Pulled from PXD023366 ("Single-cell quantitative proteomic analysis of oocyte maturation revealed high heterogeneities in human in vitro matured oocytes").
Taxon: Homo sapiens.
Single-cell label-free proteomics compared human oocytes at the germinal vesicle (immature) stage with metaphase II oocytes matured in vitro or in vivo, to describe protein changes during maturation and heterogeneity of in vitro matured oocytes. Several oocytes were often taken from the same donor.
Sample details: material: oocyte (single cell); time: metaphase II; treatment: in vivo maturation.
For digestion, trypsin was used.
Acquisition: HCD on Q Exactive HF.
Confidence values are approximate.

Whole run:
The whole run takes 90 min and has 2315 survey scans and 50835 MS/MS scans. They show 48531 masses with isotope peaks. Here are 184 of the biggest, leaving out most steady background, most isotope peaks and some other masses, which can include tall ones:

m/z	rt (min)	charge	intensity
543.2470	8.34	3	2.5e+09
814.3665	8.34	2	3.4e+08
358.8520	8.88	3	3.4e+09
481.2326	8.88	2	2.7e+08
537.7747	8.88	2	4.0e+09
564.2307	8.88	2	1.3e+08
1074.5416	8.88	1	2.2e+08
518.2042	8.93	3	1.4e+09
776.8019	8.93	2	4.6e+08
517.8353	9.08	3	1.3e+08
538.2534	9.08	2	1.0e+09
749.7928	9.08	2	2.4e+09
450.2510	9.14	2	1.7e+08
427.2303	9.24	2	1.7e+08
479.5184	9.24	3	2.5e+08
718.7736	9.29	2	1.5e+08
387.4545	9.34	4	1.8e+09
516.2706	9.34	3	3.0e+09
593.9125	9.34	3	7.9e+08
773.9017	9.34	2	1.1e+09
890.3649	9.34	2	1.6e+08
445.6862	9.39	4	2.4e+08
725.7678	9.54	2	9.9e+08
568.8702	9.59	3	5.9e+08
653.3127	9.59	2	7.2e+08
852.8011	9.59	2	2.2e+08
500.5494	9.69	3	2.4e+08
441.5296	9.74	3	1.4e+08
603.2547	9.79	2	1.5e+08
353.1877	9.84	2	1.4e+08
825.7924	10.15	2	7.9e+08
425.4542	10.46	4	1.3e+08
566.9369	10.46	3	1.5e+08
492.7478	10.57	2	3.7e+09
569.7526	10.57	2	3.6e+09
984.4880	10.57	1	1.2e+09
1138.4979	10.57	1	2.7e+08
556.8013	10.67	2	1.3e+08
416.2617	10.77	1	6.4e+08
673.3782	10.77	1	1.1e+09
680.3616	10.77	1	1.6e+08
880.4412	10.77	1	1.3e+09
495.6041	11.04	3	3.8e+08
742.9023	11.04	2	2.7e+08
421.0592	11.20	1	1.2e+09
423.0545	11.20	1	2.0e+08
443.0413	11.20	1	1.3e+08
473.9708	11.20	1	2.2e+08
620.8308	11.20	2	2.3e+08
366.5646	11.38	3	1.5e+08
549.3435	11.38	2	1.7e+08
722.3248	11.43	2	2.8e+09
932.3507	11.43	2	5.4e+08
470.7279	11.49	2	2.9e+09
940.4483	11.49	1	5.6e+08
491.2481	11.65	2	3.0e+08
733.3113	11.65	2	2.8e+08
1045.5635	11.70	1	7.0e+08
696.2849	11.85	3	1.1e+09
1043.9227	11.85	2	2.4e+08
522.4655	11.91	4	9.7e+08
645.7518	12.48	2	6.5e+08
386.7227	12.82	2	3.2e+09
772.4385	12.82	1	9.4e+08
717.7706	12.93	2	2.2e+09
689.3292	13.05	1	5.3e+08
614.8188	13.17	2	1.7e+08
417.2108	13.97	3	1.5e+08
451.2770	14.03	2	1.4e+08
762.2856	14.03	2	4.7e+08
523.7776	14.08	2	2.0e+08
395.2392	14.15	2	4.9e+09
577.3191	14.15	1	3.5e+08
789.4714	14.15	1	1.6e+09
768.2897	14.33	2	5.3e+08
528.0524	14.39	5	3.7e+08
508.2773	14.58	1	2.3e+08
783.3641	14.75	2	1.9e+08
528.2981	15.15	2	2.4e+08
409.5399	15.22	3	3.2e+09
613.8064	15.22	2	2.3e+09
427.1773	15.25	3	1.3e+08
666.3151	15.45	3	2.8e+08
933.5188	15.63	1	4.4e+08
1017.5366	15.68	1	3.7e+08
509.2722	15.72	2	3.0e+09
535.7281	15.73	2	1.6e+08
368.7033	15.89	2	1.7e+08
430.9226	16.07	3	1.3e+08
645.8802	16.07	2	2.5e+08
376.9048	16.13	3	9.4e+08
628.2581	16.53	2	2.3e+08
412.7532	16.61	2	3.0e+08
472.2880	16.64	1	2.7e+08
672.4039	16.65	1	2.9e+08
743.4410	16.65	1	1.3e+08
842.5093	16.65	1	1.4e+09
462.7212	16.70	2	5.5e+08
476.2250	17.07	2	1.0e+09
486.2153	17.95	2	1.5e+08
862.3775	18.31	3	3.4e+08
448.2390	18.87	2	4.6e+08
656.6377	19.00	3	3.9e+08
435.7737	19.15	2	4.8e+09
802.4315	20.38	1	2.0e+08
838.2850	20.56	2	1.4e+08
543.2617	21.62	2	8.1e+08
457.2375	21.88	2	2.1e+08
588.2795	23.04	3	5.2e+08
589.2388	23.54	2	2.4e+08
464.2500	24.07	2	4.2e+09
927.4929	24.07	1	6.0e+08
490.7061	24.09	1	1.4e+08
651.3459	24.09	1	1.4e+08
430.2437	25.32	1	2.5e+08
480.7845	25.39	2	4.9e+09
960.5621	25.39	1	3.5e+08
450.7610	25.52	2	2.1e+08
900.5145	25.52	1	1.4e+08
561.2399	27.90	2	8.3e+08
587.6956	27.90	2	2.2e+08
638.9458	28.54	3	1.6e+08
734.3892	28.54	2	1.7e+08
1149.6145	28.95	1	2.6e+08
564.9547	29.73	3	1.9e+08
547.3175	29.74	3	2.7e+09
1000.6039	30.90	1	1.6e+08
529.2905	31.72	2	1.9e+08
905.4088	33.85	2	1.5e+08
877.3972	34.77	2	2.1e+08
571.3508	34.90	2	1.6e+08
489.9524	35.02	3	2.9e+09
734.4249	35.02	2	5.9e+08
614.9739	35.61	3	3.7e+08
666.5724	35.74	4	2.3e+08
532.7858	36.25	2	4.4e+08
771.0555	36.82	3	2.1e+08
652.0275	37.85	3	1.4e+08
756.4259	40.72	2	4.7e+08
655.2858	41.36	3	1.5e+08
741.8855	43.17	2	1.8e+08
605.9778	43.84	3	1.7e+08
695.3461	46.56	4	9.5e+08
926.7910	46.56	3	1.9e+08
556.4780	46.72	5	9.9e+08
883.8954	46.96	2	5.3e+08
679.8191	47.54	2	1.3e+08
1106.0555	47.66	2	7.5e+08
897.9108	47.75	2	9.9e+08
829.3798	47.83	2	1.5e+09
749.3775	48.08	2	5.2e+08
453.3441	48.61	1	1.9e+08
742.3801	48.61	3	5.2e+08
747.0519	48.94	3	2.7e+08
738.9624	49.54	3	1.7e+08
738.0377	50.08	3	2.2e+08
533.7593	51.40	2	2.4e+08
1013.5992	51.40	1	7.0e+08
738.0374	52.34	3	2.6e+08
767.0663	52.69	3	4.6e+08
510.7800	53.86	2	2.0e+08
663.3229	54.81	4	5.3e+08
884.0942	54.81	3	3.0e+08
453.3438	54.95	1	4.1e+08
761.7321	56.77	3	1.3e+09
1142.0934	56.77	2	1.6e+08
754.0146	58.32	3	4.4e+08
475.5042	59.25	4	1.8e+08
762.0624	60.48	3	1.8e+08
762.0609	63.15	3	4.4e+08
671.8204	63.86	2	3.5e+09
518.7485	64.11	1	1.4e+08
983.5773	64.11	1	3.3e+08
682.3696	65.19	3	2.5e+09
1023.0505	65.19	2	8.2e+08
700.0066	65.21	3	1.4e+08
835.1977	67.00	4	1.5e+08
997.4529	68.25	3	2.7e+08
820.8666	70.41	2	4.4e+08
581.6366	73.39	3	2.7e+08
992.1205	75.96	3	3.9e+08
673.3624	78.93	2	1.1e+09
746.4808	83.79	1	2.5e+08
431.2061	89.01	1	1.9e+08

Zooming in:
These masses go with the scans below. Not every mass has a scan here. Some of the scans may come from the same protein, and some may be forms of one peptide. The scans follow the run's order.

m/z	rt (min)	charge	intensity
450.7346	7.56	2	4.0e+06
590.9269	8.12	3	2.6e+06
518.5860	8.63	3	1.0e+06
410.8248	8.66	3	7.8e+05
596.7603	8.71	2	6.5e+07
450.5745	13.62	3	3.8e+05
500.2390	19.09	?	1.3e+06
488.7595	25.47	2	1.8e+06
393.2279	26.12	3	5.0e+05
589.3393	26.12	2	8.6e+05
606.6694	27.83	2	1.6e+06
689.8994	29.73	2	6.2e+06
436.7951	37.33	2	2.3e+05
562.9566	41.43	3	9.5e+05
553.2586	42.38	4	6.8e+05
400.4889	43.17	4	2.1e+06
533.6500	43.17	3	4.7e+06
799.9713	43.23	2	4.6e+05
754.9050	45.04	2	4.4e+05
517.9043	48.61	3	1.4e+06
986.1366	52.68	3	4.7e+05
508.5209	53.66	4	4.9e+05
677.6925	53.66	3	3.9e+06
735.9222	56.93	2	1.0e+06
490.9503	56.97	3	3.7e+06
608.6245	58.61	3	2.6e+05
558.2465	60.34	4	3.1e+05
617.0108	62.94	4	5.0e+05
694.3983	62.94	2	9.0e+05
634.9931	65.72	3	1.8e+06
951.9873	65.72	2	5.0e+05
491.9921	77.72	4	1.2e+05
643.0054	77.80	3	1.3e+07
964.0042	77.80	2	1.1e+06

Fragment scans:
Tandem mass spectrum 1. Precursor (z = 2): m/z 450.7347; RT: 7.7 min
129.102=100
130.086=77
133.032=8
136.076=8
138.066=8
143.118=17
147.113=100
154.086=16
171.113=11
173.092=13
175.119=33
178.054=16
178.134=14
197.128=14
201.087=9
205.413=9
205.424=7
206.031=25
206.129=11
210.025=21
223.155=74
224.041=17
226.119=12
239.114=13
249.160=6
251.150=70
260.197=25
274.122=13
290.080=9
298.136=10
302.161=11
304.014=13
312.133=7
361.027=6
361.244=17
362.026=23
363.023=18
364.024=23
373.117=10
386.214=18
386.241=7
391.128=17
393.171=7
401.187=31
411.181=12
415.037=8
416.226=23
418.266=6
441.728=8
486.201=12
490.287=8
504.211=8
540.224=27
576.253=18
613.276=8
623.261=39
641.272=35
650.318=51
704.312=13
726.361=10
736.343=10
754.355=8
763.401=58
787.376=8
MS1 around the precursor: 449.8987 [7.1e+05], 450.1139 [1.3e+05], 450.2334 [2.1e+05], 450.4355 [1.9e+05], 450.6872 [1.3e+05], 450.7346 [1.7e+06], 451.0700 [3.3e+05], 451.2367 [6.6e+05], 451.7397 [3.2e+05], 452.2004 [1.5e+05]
Candidate: HLC(+57.02)ETLK - 99%
Ion assignments: 147.113 = y1+ | 129.102 = y1-H2O+ | 130.086 = y1-NH3+ | 223.155 = a2+ | 251.150 = b2+ | 763.401 = y6+ | 650.318 = y5+ | 623.261 = b5-H2O+ | 641.272 = b5+ | 540.224 = b4+ | 260.197 = y2+ | 361.244 = y3+ | 391.128 = internal C(+57.02)ET | 274.122 = internal LC(+57.02) | 411.181 = b3+ | 373.117 = internal C(+57.02)ET-H2O | 736.343 = b6-H2O+ | 726.361 = a6+ | 290.080 = internal C(+57.02)E | 504.211 = internal LC(+57.02)ET | 441.728 = precursor-H2O++ | 754.355 = b6+ | 613.276 = a5+ | 490.287 = y4+ | 393.171 = b3-H2O+ | 312.133 = b5-H2O++

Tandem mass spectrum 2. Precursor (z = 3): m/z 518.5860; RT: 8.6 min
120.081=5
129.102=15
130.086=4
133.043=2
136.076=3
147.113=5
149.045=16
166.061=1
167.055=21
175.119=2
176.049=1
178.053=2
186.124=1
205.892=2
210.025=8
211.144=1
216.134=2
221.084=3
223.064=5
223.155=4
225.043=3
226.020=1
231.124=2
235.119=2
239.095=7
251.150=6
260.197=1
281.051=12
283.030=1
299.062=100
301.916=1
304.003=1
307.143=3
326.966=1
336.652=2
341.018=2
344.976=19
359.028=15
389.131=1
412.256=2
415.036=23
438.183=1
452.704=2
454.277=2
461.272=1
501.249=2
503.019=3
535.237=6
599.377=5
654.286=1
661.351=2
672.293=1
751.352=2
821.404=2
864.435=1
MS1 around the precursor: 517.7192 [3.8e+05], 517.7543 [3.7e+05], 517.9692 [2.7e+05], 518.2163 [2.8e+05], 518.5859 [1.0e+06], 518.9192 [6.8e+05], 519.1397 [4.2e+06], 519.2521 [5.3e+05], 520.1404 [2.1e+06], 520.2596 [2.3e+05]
Candidate: HLC(+57.02)ETLKHPMC(+57.02)K - 90%
Ion assignments: 129.102 = y1-H2O+ | 535.237 = y4+ | 251.150 = b2+ | 147.113 = y1+ | 223.155 = a2+ | 130.086 = y1-NH3+ | 307.143 = y2+ | 501.249 = b8-H2O++ | 133.043 = C(cam) immonium | 336.652 = y5++ | 672.293 = y5+ | 864.435 = b7-H2O+ | 438.183 = y3+

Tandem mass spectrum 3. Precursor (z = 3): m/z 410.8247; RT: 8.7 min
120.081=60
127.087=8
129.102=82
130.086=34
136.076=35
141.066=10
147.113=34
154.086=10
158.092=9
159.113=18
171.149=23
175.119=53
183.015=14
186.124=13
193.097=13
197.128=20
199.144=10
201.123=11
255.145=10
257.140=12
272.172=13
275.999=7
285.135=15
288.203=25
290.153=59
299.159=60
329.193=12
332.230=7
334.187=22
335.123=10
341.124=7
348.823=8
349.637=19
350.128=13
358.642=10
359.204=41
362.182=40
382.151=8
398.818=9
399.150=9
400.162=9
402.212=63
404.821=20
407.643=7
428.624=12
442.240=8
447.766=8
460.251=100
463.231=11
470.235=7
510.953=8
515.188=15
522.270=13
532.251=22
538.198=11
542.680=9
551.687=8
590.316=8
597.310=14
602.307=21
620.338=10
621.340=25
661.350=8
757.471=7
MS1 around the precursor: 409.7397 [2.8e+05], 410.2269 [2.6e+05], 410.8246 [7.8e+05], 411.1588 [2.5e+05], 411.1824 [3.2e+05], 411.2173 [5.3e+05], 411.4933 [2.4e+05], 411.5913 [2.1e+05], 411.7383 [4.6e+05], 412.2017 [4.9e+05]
Candidate: HFDDSSEVEK plus a calcium ion in place of two protons (+37.947 Da), site not determined - 90%
Ion assignments: 129.102 = y1-H2O+ | 120.081 = F immonium | 147.113 = y1+ | 130.086 = y1-NH3+ | 404.821 = precursor-H2O+++ | 349.637 = y6-H2O++ | 285.135 = b2+ | 515.188 = b4+ | 350.128 = y6-NH3++ | 428.624 = b7++ | 257.140 = a2+ | 538.198 = y9-H2O++ | 358.642 = y6++ | 400.162 = b3+ | 542.680 = b9++ | 382.151 = b3-H2O+ | 407.643 = y7-NH3++

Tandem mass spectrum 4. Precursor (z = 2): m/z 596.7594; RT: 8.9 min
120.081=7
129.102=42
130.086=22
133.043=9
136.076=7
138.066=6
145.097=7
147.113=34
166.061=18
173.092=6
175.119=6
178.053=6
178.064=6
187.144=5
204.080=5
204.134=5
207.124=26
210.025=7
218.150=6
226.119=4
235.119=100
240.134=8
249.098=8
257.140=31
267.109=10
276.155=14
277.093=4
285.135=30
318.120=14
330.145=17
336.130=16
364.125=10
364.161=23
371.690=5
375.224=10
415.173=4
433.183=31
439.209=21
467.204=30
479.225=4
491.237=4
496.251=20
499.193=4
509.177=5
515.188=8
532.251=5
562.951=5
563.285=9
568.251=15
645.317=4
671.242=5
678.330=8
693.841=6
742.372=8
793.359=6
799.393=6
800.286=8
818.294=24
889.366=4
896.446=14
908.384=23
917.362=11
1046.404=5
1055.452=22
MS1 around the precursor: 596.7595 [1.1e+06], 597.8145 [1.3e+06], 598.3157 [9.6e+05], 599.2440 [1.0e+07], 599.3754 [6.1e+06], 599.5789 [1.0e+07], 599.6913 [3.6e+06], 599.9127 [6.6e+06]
Compared with scan 3, this peptide measures about 37.95 Da lighter. Recurring here: that scan's b2+, b4+ and y1+.
Candidate: HFDDSSEVEK - 99%
Ion assignments: 129.102 = y1-H2O+ | 147.113 = y1+ | 257.140 = a2+ | 285.135 = b2+ | 818.294 = b7+ | 908.384 = y8+ | 1055.452 = y9+ | 130.086 = y1-NH3+ | 276.155 = y2+ | 917.362 = b8+ | 375.224 = y3+ | 678.330 = y6+ | 515.188 = b4+ | 800.286 = b7-H2O+ | 120.081 = F immonium | 793.359 = y7+ | 671.242 = b6-H2O+ | 1046.404 = b9+ | 889.366 = a8+

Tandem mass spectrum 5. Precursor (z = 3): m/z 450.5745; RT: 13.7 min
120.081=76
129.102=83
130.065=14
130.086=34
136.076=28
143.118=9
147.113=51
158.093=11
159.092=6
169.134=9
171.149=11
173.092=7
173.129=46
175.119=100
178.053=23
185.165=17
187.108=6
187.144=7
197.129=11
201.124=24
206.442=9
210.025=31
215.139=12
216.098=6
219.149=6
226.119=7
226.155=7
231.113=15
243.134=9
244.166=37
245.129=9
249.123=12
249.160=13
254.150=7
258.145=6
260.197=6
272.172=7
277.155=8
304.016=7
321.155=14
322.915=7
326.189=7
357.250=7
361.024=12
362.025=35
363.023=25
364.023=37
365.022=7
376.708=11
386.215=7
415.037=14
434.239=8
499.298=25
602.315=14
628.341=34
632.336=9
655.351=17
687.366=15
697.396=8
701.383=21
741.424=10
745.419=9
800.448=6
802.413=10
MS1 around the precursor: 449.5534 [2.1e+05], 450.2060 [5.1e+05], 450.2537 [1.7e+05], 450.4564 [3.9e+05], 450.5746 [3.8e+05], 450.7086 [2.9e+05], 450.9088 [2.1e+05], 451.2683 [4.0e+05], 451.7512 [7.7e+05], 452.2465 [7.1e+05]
Candidate: EFINTLQDNKK - 90%
Ion assignments: 129.102 = y1-H2O+ | 120.081 = F immonium | 147.113 = y1+ | 130.086 = y1-NH3+ | 602.315 = b10++ | 249.123 = a2+ | 745.419 = y6+ | 632.336 = y5+

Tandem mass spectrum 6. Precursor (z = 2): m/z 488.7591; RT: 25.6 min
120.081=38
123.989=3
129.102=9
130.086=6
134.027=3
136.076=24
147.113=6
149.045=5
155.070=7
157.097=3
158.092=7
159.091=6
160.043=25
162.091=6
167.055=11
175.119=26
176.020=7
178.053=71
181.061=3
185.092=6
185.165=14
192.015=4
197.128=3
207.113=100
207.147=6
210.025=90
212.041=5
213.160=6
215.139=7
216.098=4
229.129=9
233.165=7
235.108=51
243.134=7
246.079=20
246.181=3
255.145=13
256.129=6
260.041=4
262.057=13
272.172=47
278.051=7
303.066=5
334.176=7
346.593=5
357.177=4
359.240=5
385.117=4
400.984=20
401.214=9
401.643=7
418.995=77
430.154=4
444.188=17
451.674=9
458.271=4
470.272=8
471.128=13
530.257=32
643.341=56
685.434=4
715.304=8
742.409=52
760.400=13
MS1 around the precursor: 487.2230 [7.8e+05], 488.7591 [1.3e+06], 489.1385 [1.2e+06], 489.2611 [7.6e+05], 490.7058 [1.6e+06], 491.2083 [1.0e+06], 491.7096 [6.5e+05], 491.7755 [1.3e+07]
Candidate: SFVLEEPR - 99%
Ion assignments: 207.113 = a2+ | 643.341 = y5+ | 742.409 = y6+ | 235.108 = b2+ | 272.172 = y2+ | 120.081 = F immonium | 530.257 = y4+ | 175.119 = y1+ | 185.165 = internal VL-CO | 255.145 = y2-NH3+ | 401.214 = y3+ | 334.176 = b3+ | 215.139 = internal LE-CO | 243.134 = internal LE | 158.092 = y1-NH3+ | 213.160 = internal VL

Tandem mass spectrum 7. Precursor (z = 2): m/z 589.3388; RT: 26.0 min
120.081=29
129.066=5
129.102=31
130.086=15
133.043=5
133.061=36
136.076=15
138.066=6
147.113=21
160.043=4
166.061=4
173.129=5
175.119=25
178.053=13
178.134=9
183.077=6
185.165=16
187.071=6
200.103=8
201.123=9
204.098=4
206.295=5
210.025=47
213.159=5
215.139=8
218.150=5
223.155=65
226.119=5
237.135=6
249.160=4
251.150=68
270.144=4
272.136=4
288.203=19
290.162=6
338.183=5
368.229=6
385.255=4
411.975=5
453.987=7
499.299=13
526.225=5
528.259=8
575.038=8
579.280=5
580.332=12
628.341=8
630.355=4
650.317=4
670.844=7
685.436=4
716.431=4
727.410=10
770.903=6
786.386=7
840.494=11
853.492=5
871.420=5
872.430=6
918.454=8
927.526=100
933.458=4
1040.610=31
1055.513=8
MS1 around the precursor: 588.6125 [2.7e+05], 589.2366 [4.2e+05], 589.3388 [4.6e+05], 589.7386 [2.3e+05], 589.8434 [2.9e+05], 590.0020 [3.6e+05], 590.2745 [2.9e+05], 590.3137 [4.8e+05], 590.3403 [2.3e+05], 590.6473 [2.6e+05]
Candidate: HLSLVENPLR - 99%
Ion assignments: 927.526 = y8+ | 251.150 = b2+ | 223.155 = a2+ | 1040.610 = y9+ | 175.119 = y1+ | 288.203 = y2+ | 185.165 = internal LV-CO | 499.299 = y4+ | 580.332 = precursor-H2O++ | 840.494 = y7+ | 727.410 = y6+ | 201.123 = internal LS | 628.341 = y5+ | 368.229 = y3-NH3+ | 173.129 = internal LS-CO | 213.159 = internal LV | 338.183 = b3+ | 385.255 = y3+

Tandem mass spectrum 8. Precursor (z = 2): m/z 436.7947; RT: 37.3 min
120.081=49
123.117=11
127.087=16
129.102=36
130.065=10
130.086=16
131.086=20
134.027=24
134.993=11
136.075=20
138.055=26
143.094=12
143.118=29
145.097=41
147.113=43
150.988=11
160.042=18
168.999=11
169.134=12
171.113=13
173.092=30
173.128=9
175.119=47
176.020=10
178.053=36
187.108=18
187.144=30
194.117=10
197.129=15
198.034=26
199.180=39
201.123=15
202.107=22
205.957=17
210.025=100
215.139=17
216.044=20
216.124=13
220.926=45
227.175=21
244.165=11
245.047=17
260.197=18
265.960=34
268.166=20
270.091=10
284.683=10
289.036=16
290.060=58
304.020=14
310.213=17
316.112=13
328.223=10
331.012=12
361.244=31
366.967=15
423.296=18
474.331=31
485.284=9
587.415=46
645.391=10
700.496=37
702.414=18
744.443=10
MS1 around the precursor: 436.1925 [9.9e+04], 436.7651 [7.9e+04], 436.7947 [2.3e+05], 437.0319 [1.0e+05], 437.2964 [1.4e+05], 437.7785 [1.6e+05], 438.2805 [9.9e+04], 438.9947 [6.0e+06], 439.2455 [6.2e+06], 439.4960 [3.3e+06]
Candidate: ATLLITIK - 99%
Ion assignments: 587.415 = y5+ | 147.113 = y1+ | 145.097 = a2+ | 700.496 = y6+ | 129.102 = y1-H2O+ | 474.331 = y4+ | 361.244 = y3+ | 173.092 = b2+ | 268.166 = b3-H2O+ | 260.197 = y2+ | 310.213 = internal TLL-H2O | 130.086 = y1-NH3+ | 328.223 = internal TLL

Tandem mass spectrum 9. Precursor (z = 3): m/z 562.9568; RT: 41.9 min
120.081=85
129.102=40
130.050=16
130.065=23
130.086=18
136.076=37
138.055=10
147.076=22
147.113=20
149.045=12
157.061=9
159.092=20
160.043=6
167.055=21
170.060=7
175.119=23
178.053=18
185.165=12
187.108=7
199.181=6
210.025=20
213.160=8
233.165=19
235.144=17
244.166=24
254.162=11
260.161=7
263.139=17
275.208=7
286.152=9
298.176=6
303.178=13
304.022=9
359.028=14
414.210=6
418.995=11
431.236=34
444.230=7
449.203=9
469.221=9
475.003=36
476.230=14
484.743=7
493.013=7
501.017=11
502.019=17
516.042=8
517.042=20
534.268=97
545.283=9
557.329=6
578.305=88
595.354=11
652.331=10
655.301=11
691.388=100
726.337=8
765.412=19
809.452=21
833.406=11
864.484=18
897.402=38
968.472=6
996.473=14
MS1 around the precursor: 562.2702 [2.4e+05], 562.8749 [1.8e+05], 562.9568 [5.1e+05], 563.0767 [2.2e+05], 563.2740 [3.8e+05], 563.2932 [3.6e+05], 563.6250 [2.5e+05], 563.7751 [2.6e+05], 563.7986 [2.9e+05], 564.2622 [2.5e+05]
Candidate: AM(+15.99)LHWANGVLFQQR - 95%
Ion assignments: 691.388 = y5+ | 578.305 = y4+ | 120.081 = F immonium | 897.402 = b8+ | 431.236 = y3+ | 175.119 = y1+ | 159.092 = W immonium | 996.473 = b9+ | 303.178 = y2+ | 655.301 = b5+ | 833.406 = b8-CH4SO+ | 286.152 = y2-NH3+ | 449.203 = b8++ | 469.221 = b4+ | 726.337 = b6+ | 414.210 = y3-NH3+ | 968.472 = a9+

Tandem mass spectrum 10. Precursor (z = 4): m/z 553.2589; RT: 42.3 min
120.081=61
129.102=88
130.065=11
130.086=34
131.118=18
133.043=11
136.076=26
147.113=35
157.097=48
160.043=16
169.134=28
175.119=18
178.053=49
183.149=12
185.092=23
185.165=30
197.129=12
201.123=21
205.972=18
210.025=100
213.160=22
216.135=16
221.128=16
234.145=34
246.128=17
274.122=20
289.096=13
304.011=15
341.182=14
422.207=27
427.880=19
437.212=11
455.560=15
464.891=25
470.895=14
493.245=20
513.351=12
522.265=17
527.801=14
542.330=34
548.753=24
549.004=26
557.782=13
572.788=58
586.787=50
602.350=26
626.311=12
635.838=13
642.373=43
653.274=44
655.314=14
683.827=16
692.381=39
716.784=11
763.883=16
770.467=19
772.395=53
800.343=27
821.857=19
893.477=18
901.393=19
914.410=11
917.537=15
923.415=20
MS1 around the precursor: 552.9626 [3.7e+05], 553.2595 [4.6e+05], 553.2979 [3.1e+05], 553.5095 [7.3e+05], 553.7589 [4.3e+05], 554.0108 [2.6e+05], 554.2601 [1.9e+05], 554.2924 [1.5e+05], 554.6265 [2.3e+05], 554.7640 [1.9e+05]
Candidate: SPVGVQPILNEHTFC(+57.02)AGMSK, carrying a potassium ion in place of a proton (+37.956 Da) at an undetermined site - 90%
Ion assignments: 129.102 = y1-H2O+ | 120.081 = F immonium | 157.097 = a2+ | 653.274 = y6+ | 147.113 = y1+ | 130.086 = y1-NH3+ | 234.145 = y2+ | 800.343 = y7+ | 422.207 = y4+ | 549.004 = precursor-NH3++++ | 548.753 = precursor-H2O++++ | 185.092 = b2+ | 493.245 = y5+ | 923.415 = b17++ | 821.857 = y14++ | 901.393 = y8+ | 216.135 = y2-H2O+ | 341.182 = b4+ | 655.314 = b12++ | 289.096 = internal C(+57.02)AG | 133.043 = C(cam) immonium | 716.784 = y12++ | 914.410 = b17-H2O++

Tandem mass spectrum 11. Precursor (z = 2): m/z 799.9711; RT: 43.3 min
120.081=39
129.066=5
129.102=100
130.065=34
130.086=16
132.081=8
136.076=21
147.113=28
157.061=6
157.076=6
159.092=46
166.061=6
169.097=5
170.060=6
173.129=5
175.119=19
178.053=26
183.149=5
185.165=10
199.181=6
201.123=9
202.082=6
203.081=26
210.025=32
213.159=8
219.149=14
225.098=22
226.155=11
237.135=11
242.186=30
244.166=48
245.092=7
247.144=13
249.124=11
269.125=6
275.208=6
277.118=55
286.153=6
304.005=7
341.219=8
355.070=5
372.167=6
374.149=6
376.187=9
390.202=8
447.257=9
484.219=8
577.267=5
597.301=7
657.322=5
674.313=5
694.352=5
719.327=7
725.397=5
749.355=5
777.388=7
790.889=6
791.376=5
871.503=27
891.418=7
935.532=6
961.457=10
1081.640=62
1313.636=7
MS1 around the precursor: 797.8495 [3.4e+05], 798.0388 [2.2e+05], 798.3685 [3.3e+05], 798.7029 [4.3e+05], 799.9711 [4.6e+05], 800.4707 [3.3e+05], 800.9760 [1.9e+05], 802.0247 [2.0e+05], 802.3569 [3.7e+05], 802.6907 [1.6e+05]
Candidate: FELKPIPWAELKK - 99%
Ion assignments: 129.102 = y1-H2O+ | 1081.640 = y9+ | 277.118 = b2+ | 159.092 = W immonium | 120.081 = F immonium | 147.113 = y1+ | 871.503 = y7+ | 130.086 = y1-NH3+ | 249.124 = a2+ | 484.219 = internal PWAE | 390.202 = b3+ | 597.301 = internal PWAEL | 275.208 = y2+ | 725.397 = internal PWAELK | 694.352 = internal PIPWAE

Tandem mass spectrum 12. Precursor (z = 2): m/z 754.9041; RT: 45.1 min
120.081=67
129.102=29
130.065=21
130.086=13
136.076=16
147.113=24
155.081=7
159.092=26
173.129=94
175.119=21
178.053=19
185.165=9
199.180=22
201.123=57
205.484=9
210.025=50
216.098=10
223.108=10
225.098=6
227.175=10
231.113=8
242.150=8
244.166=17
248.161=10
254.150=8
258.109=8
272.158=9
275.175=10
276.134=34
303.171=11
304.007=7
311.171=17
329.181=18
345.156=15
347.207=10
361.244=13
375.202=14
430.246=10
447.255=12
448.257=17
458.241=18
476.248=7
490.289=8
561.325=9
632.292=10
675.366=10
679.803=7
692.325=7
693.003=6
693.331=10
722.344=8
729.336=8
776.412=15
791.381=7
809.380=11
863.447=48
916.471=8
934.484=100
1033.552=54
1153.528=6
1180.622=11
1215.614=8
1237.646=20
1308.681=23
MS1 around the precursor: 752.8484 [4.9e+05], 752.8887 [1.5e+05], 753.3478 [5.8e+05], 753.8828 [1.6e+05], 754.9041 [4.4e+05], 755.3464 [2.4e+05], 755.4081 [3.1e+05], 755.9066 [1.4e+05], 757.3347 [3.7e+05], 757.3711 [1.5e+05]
Candidate: SIAGFVASTNAELTK - 99%
Ion assignments: 934.484 = y9+ | 173.129 = a2+ | 120.081 = F immonium | 201.123 = b2+ | 1033.552 = y10+ | 863.447 = y8+ | 276.134 = internal AGF | 129.102 = y1-H2O+ | 147.113 = y1+ | 1308.681 = y13+ | 1237.646 = y12+ | 458.241 = b5-H2O+ | 329.181 = b4+ | 244.166 = a3+ | 311.171 = b4-H2O+ | 448.257 = a5+ | 776.412 = y7+ | 375.202 = internal AGFV | 361.244 = y3+ | 130.086 = y1-NH3+ | 1180.622 = y11+ | 675.366 = y6+ | 248.161 = y2+ | 216.098 = internal TN | 272.158 = b3+ | 561.325 = y5+ | 490.289 = y4+ | 242.150 = internal IAG | 254.150 = b3-H2O+ | 916.471 = y9-H2O+ | 476.248 = b5+

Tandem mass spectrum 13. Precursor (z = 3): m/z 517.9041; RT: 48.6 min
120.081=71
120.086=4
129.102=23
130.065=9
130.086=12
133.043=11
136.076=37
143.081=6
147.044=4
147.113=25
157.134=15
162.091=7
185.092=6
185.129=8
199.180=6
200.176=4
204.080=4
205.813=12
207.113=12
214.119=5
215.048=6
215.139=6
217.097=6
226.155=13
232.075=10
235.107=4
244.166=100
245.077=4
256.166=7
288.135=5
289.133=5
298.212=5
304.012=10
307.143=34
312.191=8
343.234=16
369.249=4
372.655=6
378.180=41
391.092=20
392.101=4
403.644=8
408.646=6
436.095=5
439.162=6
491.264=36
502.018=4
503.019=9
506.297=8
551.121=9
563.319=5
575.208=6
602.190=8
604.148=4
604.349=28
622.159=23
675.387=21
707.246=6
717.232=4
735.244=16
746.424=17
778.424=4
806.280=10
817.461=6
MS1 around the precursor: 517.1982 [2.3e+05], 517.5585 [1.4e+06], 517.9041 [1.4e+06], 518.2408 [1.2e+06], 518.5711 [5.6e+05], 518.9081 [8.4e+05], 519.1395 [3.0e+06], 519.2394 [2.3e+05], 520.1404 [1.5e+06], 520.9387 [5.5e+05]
Candidate: AC(+57.02)C(+57.02)DDIAAALIAC(+57.02)K - 99%
Ion assignments: 378.180 = y3+ | 491.264 = y4+ | 307.143 = y2+ | 604.349 = y5+ | 147.113 = y1+ | 622.159 = b5+ | 129.102 = y1-H2O+ | 675.387 = y6+ | 391.092 = internal C(+57.02)DD | 746.424 = y7+ | 735.244 = b6+ | 130.086 = y1-NH3+ | 133.043 = C(cam) immonium | 232.075 = b2+ | 806.280 = b7+ | 551.121 = internal C(+57.02)C(+57.02)DD | 256.166 = internal IAA | 707.246 = a6+ | 817.461 = y8+ | 436.095 = internal C(+57.02)C(+57.02)D | 214.119 = internal AAA | 298.212 = internal ALI | 289.133 = y2-H2O+ | 392.101 = b3+ | 204.080 = a2+ | 604.148 = b5-H2O+ | 717.232 = b6-H2O+ | 369.249 = internal AALI

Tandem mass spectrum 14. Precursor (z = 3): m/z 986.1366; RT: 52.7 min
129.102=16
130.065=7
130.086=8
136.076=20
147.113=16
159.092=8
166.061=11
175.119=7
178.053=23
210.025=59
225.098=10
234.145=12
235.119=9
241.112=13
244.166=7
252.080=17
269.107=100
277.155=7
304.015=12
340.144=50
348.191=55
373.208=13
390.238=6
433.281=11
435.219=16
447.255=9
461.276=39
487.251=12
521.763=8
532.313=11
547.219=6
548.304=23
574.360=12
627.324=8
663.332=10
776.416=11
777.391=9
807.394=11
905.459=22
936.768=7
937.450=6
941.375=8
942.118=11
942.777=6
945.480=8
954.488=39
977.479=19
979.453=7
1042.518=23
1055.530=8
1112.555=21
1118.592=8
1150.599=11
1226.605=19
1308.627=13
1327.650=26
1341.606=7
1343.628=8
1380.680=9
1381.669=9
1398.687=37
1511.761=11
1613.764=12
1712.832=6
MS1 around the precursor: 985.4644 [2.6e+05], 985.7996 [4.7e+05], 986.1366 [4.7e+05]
Candidate: MHAWNSICSTLVTNENLHELDLSNSK - 99%
Ion assignments: 269.107 = b2+ | 348.191 = y3+ | 340.144 = b3+ | 1398.687 = y12+ | 548.304 = y5+ | 1042.518 = y9+ | 905.459 = y8+ | 435.219 = y4+ | 129.102 = y1-H2O+ | 147.113 = y1+ | 241.112 = a2+ | 234.145 = y2+ | 807.394 = y14++ | 776.416 = y7+ | 663.332 = y6+ | 1381.669 = y12-NH3+ | 1380.680 = y12-H2O+ | 521.763 = y9++ | 130.086 = y1-NH3+ | 1343.628 = b12+ | 159.092 = W immonium

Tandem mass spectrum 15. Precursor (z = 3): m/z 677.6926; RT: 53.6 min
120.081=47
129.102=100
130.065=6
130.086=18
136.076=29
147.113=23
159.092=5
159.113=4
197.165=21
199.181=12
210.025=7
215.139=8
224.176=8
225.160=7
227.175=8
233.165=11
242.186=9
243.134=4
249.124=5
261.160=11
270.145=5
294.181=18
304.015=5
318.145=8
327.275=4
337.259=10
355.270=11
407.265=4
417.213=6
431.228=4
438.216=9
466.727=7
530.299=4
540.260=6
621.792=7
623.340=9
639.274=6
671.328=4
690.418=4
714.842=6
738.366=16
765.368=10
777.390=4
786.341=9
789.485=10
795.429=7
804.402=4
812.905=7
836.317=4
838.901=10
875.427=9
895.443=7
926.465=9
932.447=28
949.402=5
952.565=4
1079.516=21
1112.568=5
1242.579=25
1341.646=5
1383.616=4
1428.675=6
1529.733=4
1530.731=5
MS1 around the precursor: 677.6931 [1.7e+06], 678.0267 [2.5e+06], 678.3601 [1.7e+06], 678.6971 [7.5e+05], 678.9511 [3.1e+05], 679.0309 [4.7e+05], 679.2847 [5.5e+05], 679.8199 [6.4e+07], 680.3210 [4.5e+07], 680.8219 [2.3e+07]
Candidate: KLIFTSVYFGHDSELFK - 99%
Ion assignments: 129.102 = y1-H2O+ | 120.081 = F immonium | 136.076 = Y immonium | 932.447 = y8+ | 1242.579 = y10+ | 147.113 = y1+ | 1079.516 = y9+ | 294.181 = y2+ | 130.086 = y1-NH3+ | 738.366 = y6+ | 199.181 = internal LI-CO | 233.165 = internal IF-CO | 355.270 = b3+ | 261.160 = internal IF | 838.901 = y14++ | 337.259 = b3-H2O+ | 789.485 = b7+ | 765.368 = y13++ | 438.216 = y7++ | 875.427 = y7+ | 623.340 = y5+ | 242.186 = b2+ | 227.175 = internal LI | 215.139 = internal EL-CO | 224.176 = b2-H2O+ | 895.443 = y15++ | 621.792 = y10++ | 812.905 = b14++ | 466.727 = y8++ | 225.160 = b2-NH3+ | 1428.675 = y12+ | 540.260 = y9++ | 714.842 = y12++ | 1341.646 = y11+ | 249.124 = internal FT | 1530.731 = y13+ isotope | 407.265 = y3+ | 243.134 = internal EL | 671.328 = y11++ | 327.275 = a3+ | 1529.733 = y13+ | 690.418 = b6+

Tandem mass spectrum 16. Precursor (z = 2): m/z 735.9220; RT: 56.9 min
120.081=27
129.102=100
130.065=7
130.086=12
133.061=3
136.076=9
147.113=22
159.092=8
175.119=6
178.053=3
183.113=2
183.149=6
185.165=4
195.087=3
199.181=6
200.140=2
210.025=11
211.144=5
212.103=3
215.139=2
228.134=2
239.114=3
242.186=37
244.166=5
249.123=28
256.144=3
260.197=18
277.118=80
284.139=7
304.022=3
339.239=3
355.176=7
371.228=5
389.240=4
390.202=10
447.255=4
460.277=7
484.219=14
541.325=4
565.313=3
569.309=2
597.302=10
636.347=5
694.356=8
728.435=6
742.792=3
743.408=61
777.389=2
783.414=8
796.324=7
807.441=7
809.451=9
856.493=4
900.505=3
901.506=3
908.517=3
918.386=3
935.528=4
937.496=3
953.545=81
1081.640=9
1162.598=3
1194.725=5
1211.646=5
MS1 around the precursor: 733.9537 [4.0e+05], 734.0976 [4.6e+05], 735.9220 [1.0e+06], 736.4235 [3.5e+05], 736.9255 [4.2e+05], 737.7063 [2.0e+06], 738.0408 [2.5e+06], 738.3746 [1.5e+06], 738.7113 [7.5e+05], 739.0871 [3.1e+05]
Relative to scan 11, this peptide measures about 128.10 Da lighter. Shared peaks include that scan's b2+, b3+ and y1+. Moved by the same mass: scan 11's y7+ to 743.408 (y6+ here), y9+ to 953.545 (y8+ here).
Candidate: FELKPIPWAELK - 99%
Ion assignments: 129.102 = y1-H2O+ | 953.545 = y8+ | 277.118 = b2+ | 743.408 = y6+ | 242.186 = y2-H2O+ | 249.123 = a2+ | 120.081 = F immonium | 147.113 = y1+ | 260.197 = y2+ | 484.219 = internal PWAE | 130.086 = y1-NH3+ | 597.302 = internal PWAEL | 390.202 = b3+ | 1081.640 = y9+ | 159.092 = W immonium | 694.356 = internal PIPWAE | 355.176 = internal PWA | 284.139 = internal PW | 460.277 = y4+ | 728.435 = b6+ | 183.149 = internal PI-CO | 1211.646 = b10+ | 1194.725 = y10+ | 371.228 = y3-H2O+ | 211.144 = internal PI | 389.240 = y3+ | 541.325 = y9++ | 856.493 = y7+ | 935.528 = y8-H2O+ | 565.313 = internal PIPWA | 256.144 = internal PW-CO | 339.239 = internal LKP

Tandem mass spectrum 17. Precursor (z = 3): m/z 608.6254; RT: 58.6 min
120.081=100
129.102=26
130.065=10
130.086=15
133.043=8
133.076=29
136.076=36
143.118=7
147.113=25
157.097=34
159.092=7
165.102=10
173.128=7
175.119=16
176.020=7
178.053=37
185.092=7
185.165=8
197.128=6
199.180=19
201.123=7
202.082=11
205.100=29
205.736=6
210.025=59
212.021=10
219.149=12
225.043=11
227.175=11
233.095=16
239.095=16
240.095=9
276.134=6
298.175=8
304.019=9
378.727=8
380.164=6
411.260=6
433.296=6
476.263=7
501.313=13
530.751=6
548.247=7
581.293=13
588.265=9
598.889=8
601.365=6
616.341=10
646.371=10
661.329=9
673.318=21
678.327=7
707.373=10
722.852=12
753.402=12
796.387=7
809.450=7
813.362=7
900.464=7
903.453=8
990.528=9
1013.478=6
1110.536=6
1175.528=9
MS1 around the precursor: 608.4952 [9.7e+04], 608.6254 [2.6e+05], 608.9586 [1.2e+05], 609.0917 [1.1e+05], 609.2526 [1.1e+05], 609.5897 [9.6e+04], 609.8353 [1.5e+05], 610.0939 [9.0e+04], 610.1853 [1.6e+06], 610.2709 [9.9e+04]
Candidate: TMFVGIDC(+57.02)FHDIVNR - 99%
Ion assignments: 120.081 = F immonium | 205.100 = a2+ | 673.318 = y11++ | 233.095 = b2+ | 175.119 = y1+ | 501.313 = y4+ | 722.852 = y12++ | 753.402 = y6+ | 616.341 = y5+ | 1175.528 = y9+ | 588.265 = y9++ | 133.043 = C(cam) immonium | 796.387 = y13++ | 900.464 = y7+ | 530.751 = y8++ | 380.164 = b3+

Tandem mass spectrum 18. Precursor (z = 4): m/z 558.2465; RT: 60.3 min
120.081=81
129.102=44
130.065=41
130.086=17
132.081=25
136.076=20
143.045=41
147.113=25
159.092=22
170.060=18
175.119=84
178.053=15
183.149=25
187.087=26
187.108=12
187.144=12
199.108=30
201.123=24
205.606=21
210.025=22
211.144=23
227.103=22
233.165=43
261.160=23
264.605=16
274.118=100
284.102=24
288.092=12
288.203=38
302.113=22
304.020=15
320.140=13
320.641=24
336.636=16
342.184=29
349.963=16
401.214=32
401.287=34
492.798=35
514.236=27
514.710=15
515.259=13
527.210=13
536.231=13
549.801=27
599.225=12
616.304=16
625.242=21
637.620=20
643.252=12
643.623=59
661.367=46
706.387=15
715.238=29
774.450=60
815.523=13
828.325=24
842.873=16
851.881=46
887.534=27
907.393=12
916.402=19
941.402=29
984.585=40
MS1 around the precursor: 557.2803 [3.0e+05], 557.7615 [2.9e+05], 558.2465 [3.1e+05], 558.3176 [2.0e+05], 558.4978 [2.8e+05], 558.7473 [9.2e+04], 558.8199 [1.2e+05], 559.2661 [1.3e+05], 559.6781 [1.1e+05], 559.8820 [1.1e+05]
Candidate: DWPESSEKIEDIFSQPER with a calcium ion in place of two protons (+37.947 Da); the site is not settled - 40%
Ion assignments: 274.118 = a2+ | 175.119 = y1+ | 120.081 = F immonium | 643.623 = y16+++ | 851.881 = y14++ | 401.214 = y3+ | 284.102 = b2-H2O+ | 159.092 = W immonium | 302.113 = b2+ | 916.402 = y15++ | 616.304 = y5+ | 842.873 = y14-H2O++ | 907.393 = y15-H2O++

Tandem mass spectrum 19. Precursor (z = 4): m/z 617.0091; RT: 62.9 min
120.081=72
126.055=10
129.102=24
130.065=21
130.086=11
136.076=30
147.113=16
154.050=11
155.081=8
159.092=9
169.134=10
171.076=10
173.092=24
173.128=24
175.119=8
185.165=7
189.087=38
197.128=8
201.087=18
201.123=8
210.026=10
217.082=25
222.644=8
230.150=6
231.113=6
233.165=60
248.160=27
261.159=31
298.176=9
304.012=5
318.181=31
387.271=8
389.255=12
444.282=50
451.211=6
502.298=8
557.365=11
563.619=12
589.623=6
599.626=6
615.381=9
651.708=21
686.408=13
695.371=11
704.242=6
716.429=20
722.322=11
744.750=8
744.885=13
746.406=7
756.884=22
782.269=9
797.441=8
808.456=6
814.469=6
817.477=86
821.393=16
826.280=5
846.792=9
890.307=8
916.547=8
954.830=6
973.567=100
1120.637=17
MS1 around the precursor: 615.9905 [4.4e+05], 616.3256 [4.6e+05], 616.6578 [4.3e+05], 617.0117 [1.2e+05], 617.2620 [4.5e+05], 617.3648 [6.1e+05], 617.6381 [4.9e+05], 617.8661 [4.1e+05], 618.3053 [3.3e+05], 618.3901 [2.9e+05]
Candidate: SESLDDGSPC(+57.02)TDWYQELPVTK with a calcium ion in place of two protons (+37.947 Da) (unlocalised) - 40%
Ion assignments: 444.282 = y4+ | 189.087 = a2+ | 136.076 = Y immonium | 248.160 = y2+ | 217.082 = b2+ | 129.102 = y1-H2O+ | 147.113 = y1+ | 686.408 = y6+ | 130.086 = y1-NH3+ | 557.365 = y5+ | 298.176 = internal PVT | 159.092 = W immonium | 797.441 = y7-NH3+ | 222.644 = y4++ | 230.150 = y2-H2O+ | 814.469 = y7+

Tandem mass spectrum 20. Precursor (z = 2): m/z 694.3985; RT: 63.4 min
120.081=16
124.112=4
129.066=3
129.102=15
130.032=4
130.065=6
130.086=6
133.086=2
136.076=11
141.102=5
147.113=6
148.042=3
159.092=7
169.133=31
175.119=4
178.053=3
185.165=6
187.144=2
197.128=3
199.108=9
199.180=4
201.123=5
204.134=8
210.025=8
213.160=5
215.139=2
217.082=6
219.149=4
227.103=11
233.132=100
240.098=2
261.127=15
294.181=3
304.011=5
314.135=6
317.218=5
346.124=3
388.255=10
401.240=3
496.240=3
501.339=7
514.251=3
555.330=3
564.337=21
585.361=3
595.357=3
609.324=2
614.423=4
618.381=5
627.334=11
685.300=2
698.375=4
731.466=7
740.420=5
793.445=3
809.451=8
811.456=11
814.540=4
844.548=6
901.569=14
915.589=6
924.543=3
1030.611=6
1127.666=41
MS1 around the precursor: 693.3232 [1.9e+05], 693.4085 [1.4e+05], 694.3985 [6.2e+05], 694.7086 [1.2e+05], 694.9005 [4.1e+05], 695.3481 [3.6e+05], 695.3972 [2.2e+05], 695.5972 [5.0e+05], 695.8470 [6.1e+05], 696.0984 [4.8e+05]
Candidate: M(+15.99)LPESSLLIALGK - 99%
Ion assignments: 233.132 = a2+ | 1127.666 = y11+ | 564.337 = y11++ | 261.127 = b2+ | 129.102 = y1-H2O+ | 901.569 = y9+ | 627.334 = internal PESSLL | 227.103 = internal PE | 388.255 = y4+ | 199.108 = internal PE-CO | 204.134 = y2+ | 501.339 = y5+ | 147.113 = y1+ | 1030.611 = y10+ | 314.135 = internal PES | 217.082 = internal ES | 130.086 = y1-NH3+ | 317.218 = y3+ | 201.123 = internal SL | 614.423 = y6+ | 814.540 = y8+ | 514.251 = internal PESSL | 197.128 = b2-CH4SO+ | 555.330 = y11-H2O++ | 294.181 = b3-CH4SO+ | 401.240 = internal SSLL

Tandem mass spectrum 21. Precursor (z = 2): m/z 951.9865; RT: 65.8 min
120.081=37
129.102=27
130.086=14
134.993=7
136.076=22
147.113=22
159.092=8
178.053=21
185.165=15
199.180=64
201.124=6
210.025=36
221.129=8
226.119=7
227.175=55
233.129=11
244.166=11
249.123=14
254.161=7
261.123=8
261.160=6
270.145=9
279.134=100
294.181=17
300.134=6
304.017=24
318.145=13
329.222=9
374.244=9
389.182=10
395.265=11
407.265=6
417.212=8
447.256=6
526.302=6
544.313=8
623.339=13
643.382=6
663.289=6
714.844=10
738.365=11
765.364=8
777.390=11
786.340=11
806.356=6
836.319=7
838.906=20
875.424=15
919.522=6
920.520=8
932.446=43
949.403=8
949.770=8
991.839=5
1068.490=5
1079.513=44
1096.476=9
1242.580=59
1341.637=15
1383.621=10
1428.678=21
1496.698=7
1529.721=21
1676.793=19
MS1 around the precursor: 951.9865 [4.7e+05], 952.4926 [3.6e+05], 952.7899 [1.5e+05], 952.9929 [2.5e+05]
Relative to scan 15, this peptide measures about 128.10 Da lighter. Shared peaks include that scan's y9+, y10+, y11+, y12+, y12++, y13+, y13++ and y14++. Moved by the same mass: that scan's b3+ to 227.175 (b2+ here).
Candidate: LIFTSVYFGHDSELFK - 99%
Ion assignments: 199.180 = a2+ | 1242.580 = y10+ | 227.175 = b2+ | 1079.513 = y9+ | 932.446 = y8+ | 120.081 = F immonium | 129.102 = y1-H2O+ | 147.113 = y1+ | 136.076 = Y immonium | 1428.678 = y12+ | 1529.721 = y13+ | 838.906 = y14++ | 1676.793 = y14+ | 294.181 = y2+ | 875.424 = y7+ | 1341.637 = y11+ | 130.086 = y1-NH3+ | 249.123 = internal FT | 623.339 = y5+ | 738.365 = y6+ | 714.844 = y12++ | 374.244 = b3+ | 221.129 = internal FT-CO | 544.313 = b5-H2O+ | 765.364 = y13++ | 1496.698 = b13+ | 407.265 = y3+ | 643.382 = b6-H2O+ | 261.160 = internal IF

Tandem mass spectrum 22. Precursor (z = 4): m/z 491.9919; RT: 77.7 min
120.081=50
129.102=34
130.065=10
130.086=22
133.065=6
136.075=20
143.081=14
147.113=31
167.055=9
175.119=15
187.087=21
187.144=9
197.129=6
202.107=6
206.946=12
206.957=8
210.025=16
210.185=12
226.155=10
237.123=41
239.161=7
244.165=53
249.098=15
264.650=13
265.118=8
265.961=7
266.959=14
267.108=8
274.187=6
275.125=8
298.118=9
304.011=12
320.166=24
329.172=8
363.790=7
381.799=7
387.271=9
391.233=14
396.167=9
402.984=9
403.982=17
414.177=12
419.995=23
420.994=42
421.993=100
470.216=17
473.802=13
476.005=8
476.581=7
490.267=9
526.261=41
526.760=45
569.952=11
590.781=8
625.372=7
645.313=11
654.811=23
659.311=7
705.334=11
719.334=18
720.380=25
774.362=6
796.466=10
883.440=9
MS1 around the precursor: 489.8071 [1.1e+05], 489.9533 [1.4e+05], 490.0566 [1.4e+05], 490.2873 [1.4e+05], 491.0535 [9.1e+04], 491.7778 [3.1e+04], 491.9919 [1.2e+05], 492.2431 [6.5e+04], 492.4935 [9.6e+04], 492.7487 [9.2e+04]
Candidate: AADPLNLSFLLDEHFPK with a calcium ion in place of two protons (+37.947 Da) (unlocalised) - 40%
Ion assignments: 244.165 = y2+ | 120.081 = F immonium | 129.102 = y1-H2O+ | 147.113 = y1+ | 320.166 = y5-H2O++ | 130.086 = y1-NH3+ | 143.081 = b2+ | 391.233 = y3+ | 264.650 = y4++ | 414.177 = internal EHF | 569.952 = y14+++ | 226.155 = y2-H2O+ | 396.167 = internal EHF-H2O | 329.172 = y5++

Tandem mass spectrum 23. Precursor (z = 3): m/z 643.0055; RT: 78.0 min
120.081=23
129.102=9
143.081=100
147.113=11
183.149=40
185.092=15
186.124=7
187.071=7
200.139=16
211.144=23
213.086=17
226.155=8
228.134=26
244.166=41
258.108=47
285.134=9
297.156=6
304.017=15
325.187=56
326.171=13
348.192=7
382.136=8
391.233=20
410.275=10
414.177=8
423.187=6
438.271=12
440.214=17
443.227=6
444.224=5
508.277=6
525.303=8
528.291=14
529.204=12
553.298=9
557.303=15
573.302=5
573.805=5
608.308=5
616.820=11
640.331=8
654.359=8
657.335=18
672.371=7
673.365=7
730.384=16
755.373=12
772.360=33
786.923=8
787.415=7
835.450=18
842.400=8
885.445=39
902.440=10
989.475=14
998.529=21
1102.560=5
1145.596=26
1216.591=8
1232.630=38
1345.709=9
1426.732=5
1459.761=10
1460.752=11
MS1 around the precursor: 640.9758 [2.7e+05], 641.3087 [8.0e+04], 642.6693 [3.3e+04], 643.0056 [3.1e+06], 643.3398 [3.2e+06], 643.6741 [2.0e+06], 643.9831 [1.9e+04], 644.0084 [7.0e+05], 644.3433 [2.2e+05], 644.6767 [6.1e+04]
Candidate: AADPLNLSFLLDEHFPK - 99%
Ion assignments: 143.081 = b2+ | 325.187 = internal PLN | 258.108 = b3+ | 244.166 = y2+ | 183.149 = internal PL-CO | 885.445 = y7+ | 1232.630 = y10+ | 772.360 = y6+ | 1145.596 = y9+ | 228.134 = internal LN | 120.081 = F immonium | 211.144 = internal PL | 998.529 = y8+ | 391.233 = y3+ | 657.335 = y5+ | 835.450 = y14++ | 213.086 = internal DP | 440.214 = internal DPLN | 200.139 = internal LN-CO | 730.384 = y12++ | 185.092 = internal DP-CO | 557.303 = y14+++ | 528.291 = y4+ | 326.171 = internal DPL | 438.271 = internal PLNL | 529.204 = internal DEHF | 147.113 = y1+ | 616.820 = y10++ | 1460.752 = y12+ isotope | 1459.761 = y12+ | 1345.709 = y11+ | 129.102 = y1-H2O+ | 285.134 = internal HF | 525.303 = internal PLNLS | 382.136 = internal DEH | 414.177 = internal EHF | 226.155 = y2-H2O+ | 786.923 = y13++ | 187.071 = internal AD | 673.365 = y11++ | 348.192 = internal LSF | 672.371 = internal PLNLSF | 443.227 = y7++ | 573.805 = y9++ isotope | 573.302 = y9++ | 608.308 = y10-NH3++

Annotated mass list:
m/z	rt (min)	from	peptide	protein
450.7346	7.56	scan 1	HLC(+57.02)ETLK	NLRP9
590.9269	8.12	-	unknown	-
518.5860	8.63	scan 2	HLC(+57.02)ETLKHPMC(+57.02)K	NLRP9
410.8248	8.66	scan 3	HFDDSSEVEK plus a calcium ion in place of two protons (+37.947 Da), site not determined	NLRP13
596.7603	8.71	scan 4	HFDDSSEVEK	NLRP13
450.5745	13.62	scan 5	EFINTLQDNKK	PIWIL3
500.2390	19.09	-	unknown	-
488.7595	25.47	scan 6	SFVLEEPR	NLRP13
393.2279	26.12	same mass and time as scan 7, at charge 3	HLSLVENPLR	NLRP9
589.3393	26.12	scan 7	HLSLVENPLR	NLRP9
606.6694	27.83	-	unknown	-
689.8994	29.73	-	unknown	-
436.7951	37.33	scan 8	ATLLITIK	NLRP13
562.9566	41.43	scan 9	AM(+15.99)LHWANGVLFQQR	NLRP13
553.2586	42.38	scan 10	SPVGVQPILNEHTFC(+57.02)AGMSK with a potassium ion in place of a proton (+37.956 Da); the site is not settled	HP
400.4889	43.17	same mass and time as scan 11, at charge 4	FELKPIPWAELKK	NLRP9
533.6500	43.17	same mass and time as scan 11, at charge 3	FELKPIPWAELKK	NLRP9
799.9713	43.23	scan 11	FELKPIPWAELKK	NLRP9
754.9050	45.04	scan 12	SIAGFVASTNAELTK	PIWIL3
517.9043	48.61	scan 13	AC(+57.02)C(+57.02)DDIAAALIAC(+57.02)K	NLRP9
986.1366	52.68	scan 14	MHAWNSICSTLVTNENLHELDLSNSK	NLRP13
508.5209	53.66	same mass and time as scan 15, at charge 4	KLIFTSVYFGHDSELFK	NLRP9
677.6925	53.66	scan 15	KLIFTSVYFGHDSELFK	NLRP9
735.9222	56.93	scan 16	FELKPIPWAELK	NLRP9
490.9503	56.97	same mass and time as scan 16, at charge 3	FELKPIPWAELK	NLRP9
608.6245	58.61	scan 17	TMFVGIDC(+57.02)FHDIVNR	PIWIL3
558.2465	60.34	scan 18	DWPESSEKIEDIFSQPER + a calcium ion in place of two protons (+37.947 Da) (site open) (only a guess)	NLRP9, if the peptide is right
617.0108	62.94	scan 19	SESLDDGSPC(+57.02)TDWYQELPVTK and a calcium ion in place of two protons (+37.947 Da), position not fixed by the fragments (only a guess)	NLRP13, if the peptide is right
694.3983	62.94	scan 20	M(+15.99)LPESSLLIALGK	NLRP9
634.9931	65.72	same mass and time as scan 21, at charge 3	LIFTSVYFGHDSELFK	NLRP9
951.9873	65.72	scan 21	LIFTSVYFGHDSELFK	NLRP9
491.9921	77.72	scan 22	AADPLNLSFLLDEHFPK, carrying a calcium ion in place of two protons (+37.947 Da) at an undetermined site (only a guess)	NLRP13, if the peptide is right
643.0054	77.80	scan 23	AADPLNLSFLLDEHFPK	NLRP13
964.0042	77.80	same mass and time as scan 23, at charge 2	AADPLNLSFLLDEHFPK	NLRP13

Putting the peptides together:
- Scans 1, 2, 7, 11, 13, 15, 16, 20 and 21: 9 peptides of NACHT, LRR and PYD domains-containing protein 9 (NLRP9, Q7RTR0). These scans cover residues 37-49, 265-277, 663-679, 704-715, 746-755 and 900-913 of its 991 residues. Scan 18 may belong here too.
- Scans 3, 4, 6, 8, 9, 14 and 23: 6 peptides of NACHT, LRR and PYD domains-containing protein 13 (NLRP13, Q86W25). These scans cover residues 62-78, 248-261, 357-364, 398-407, 547-554 and 712-737 of its 1043 residues. Scans 19 and 22 may belong here too.
- Scans 5, 12 and 17: 3 peptides of Piwi-like protein 3 (PIWIL3, Q7Z3Z3). These scans cover residues 438-448, 648-662 and 665-679 of its 882 residues.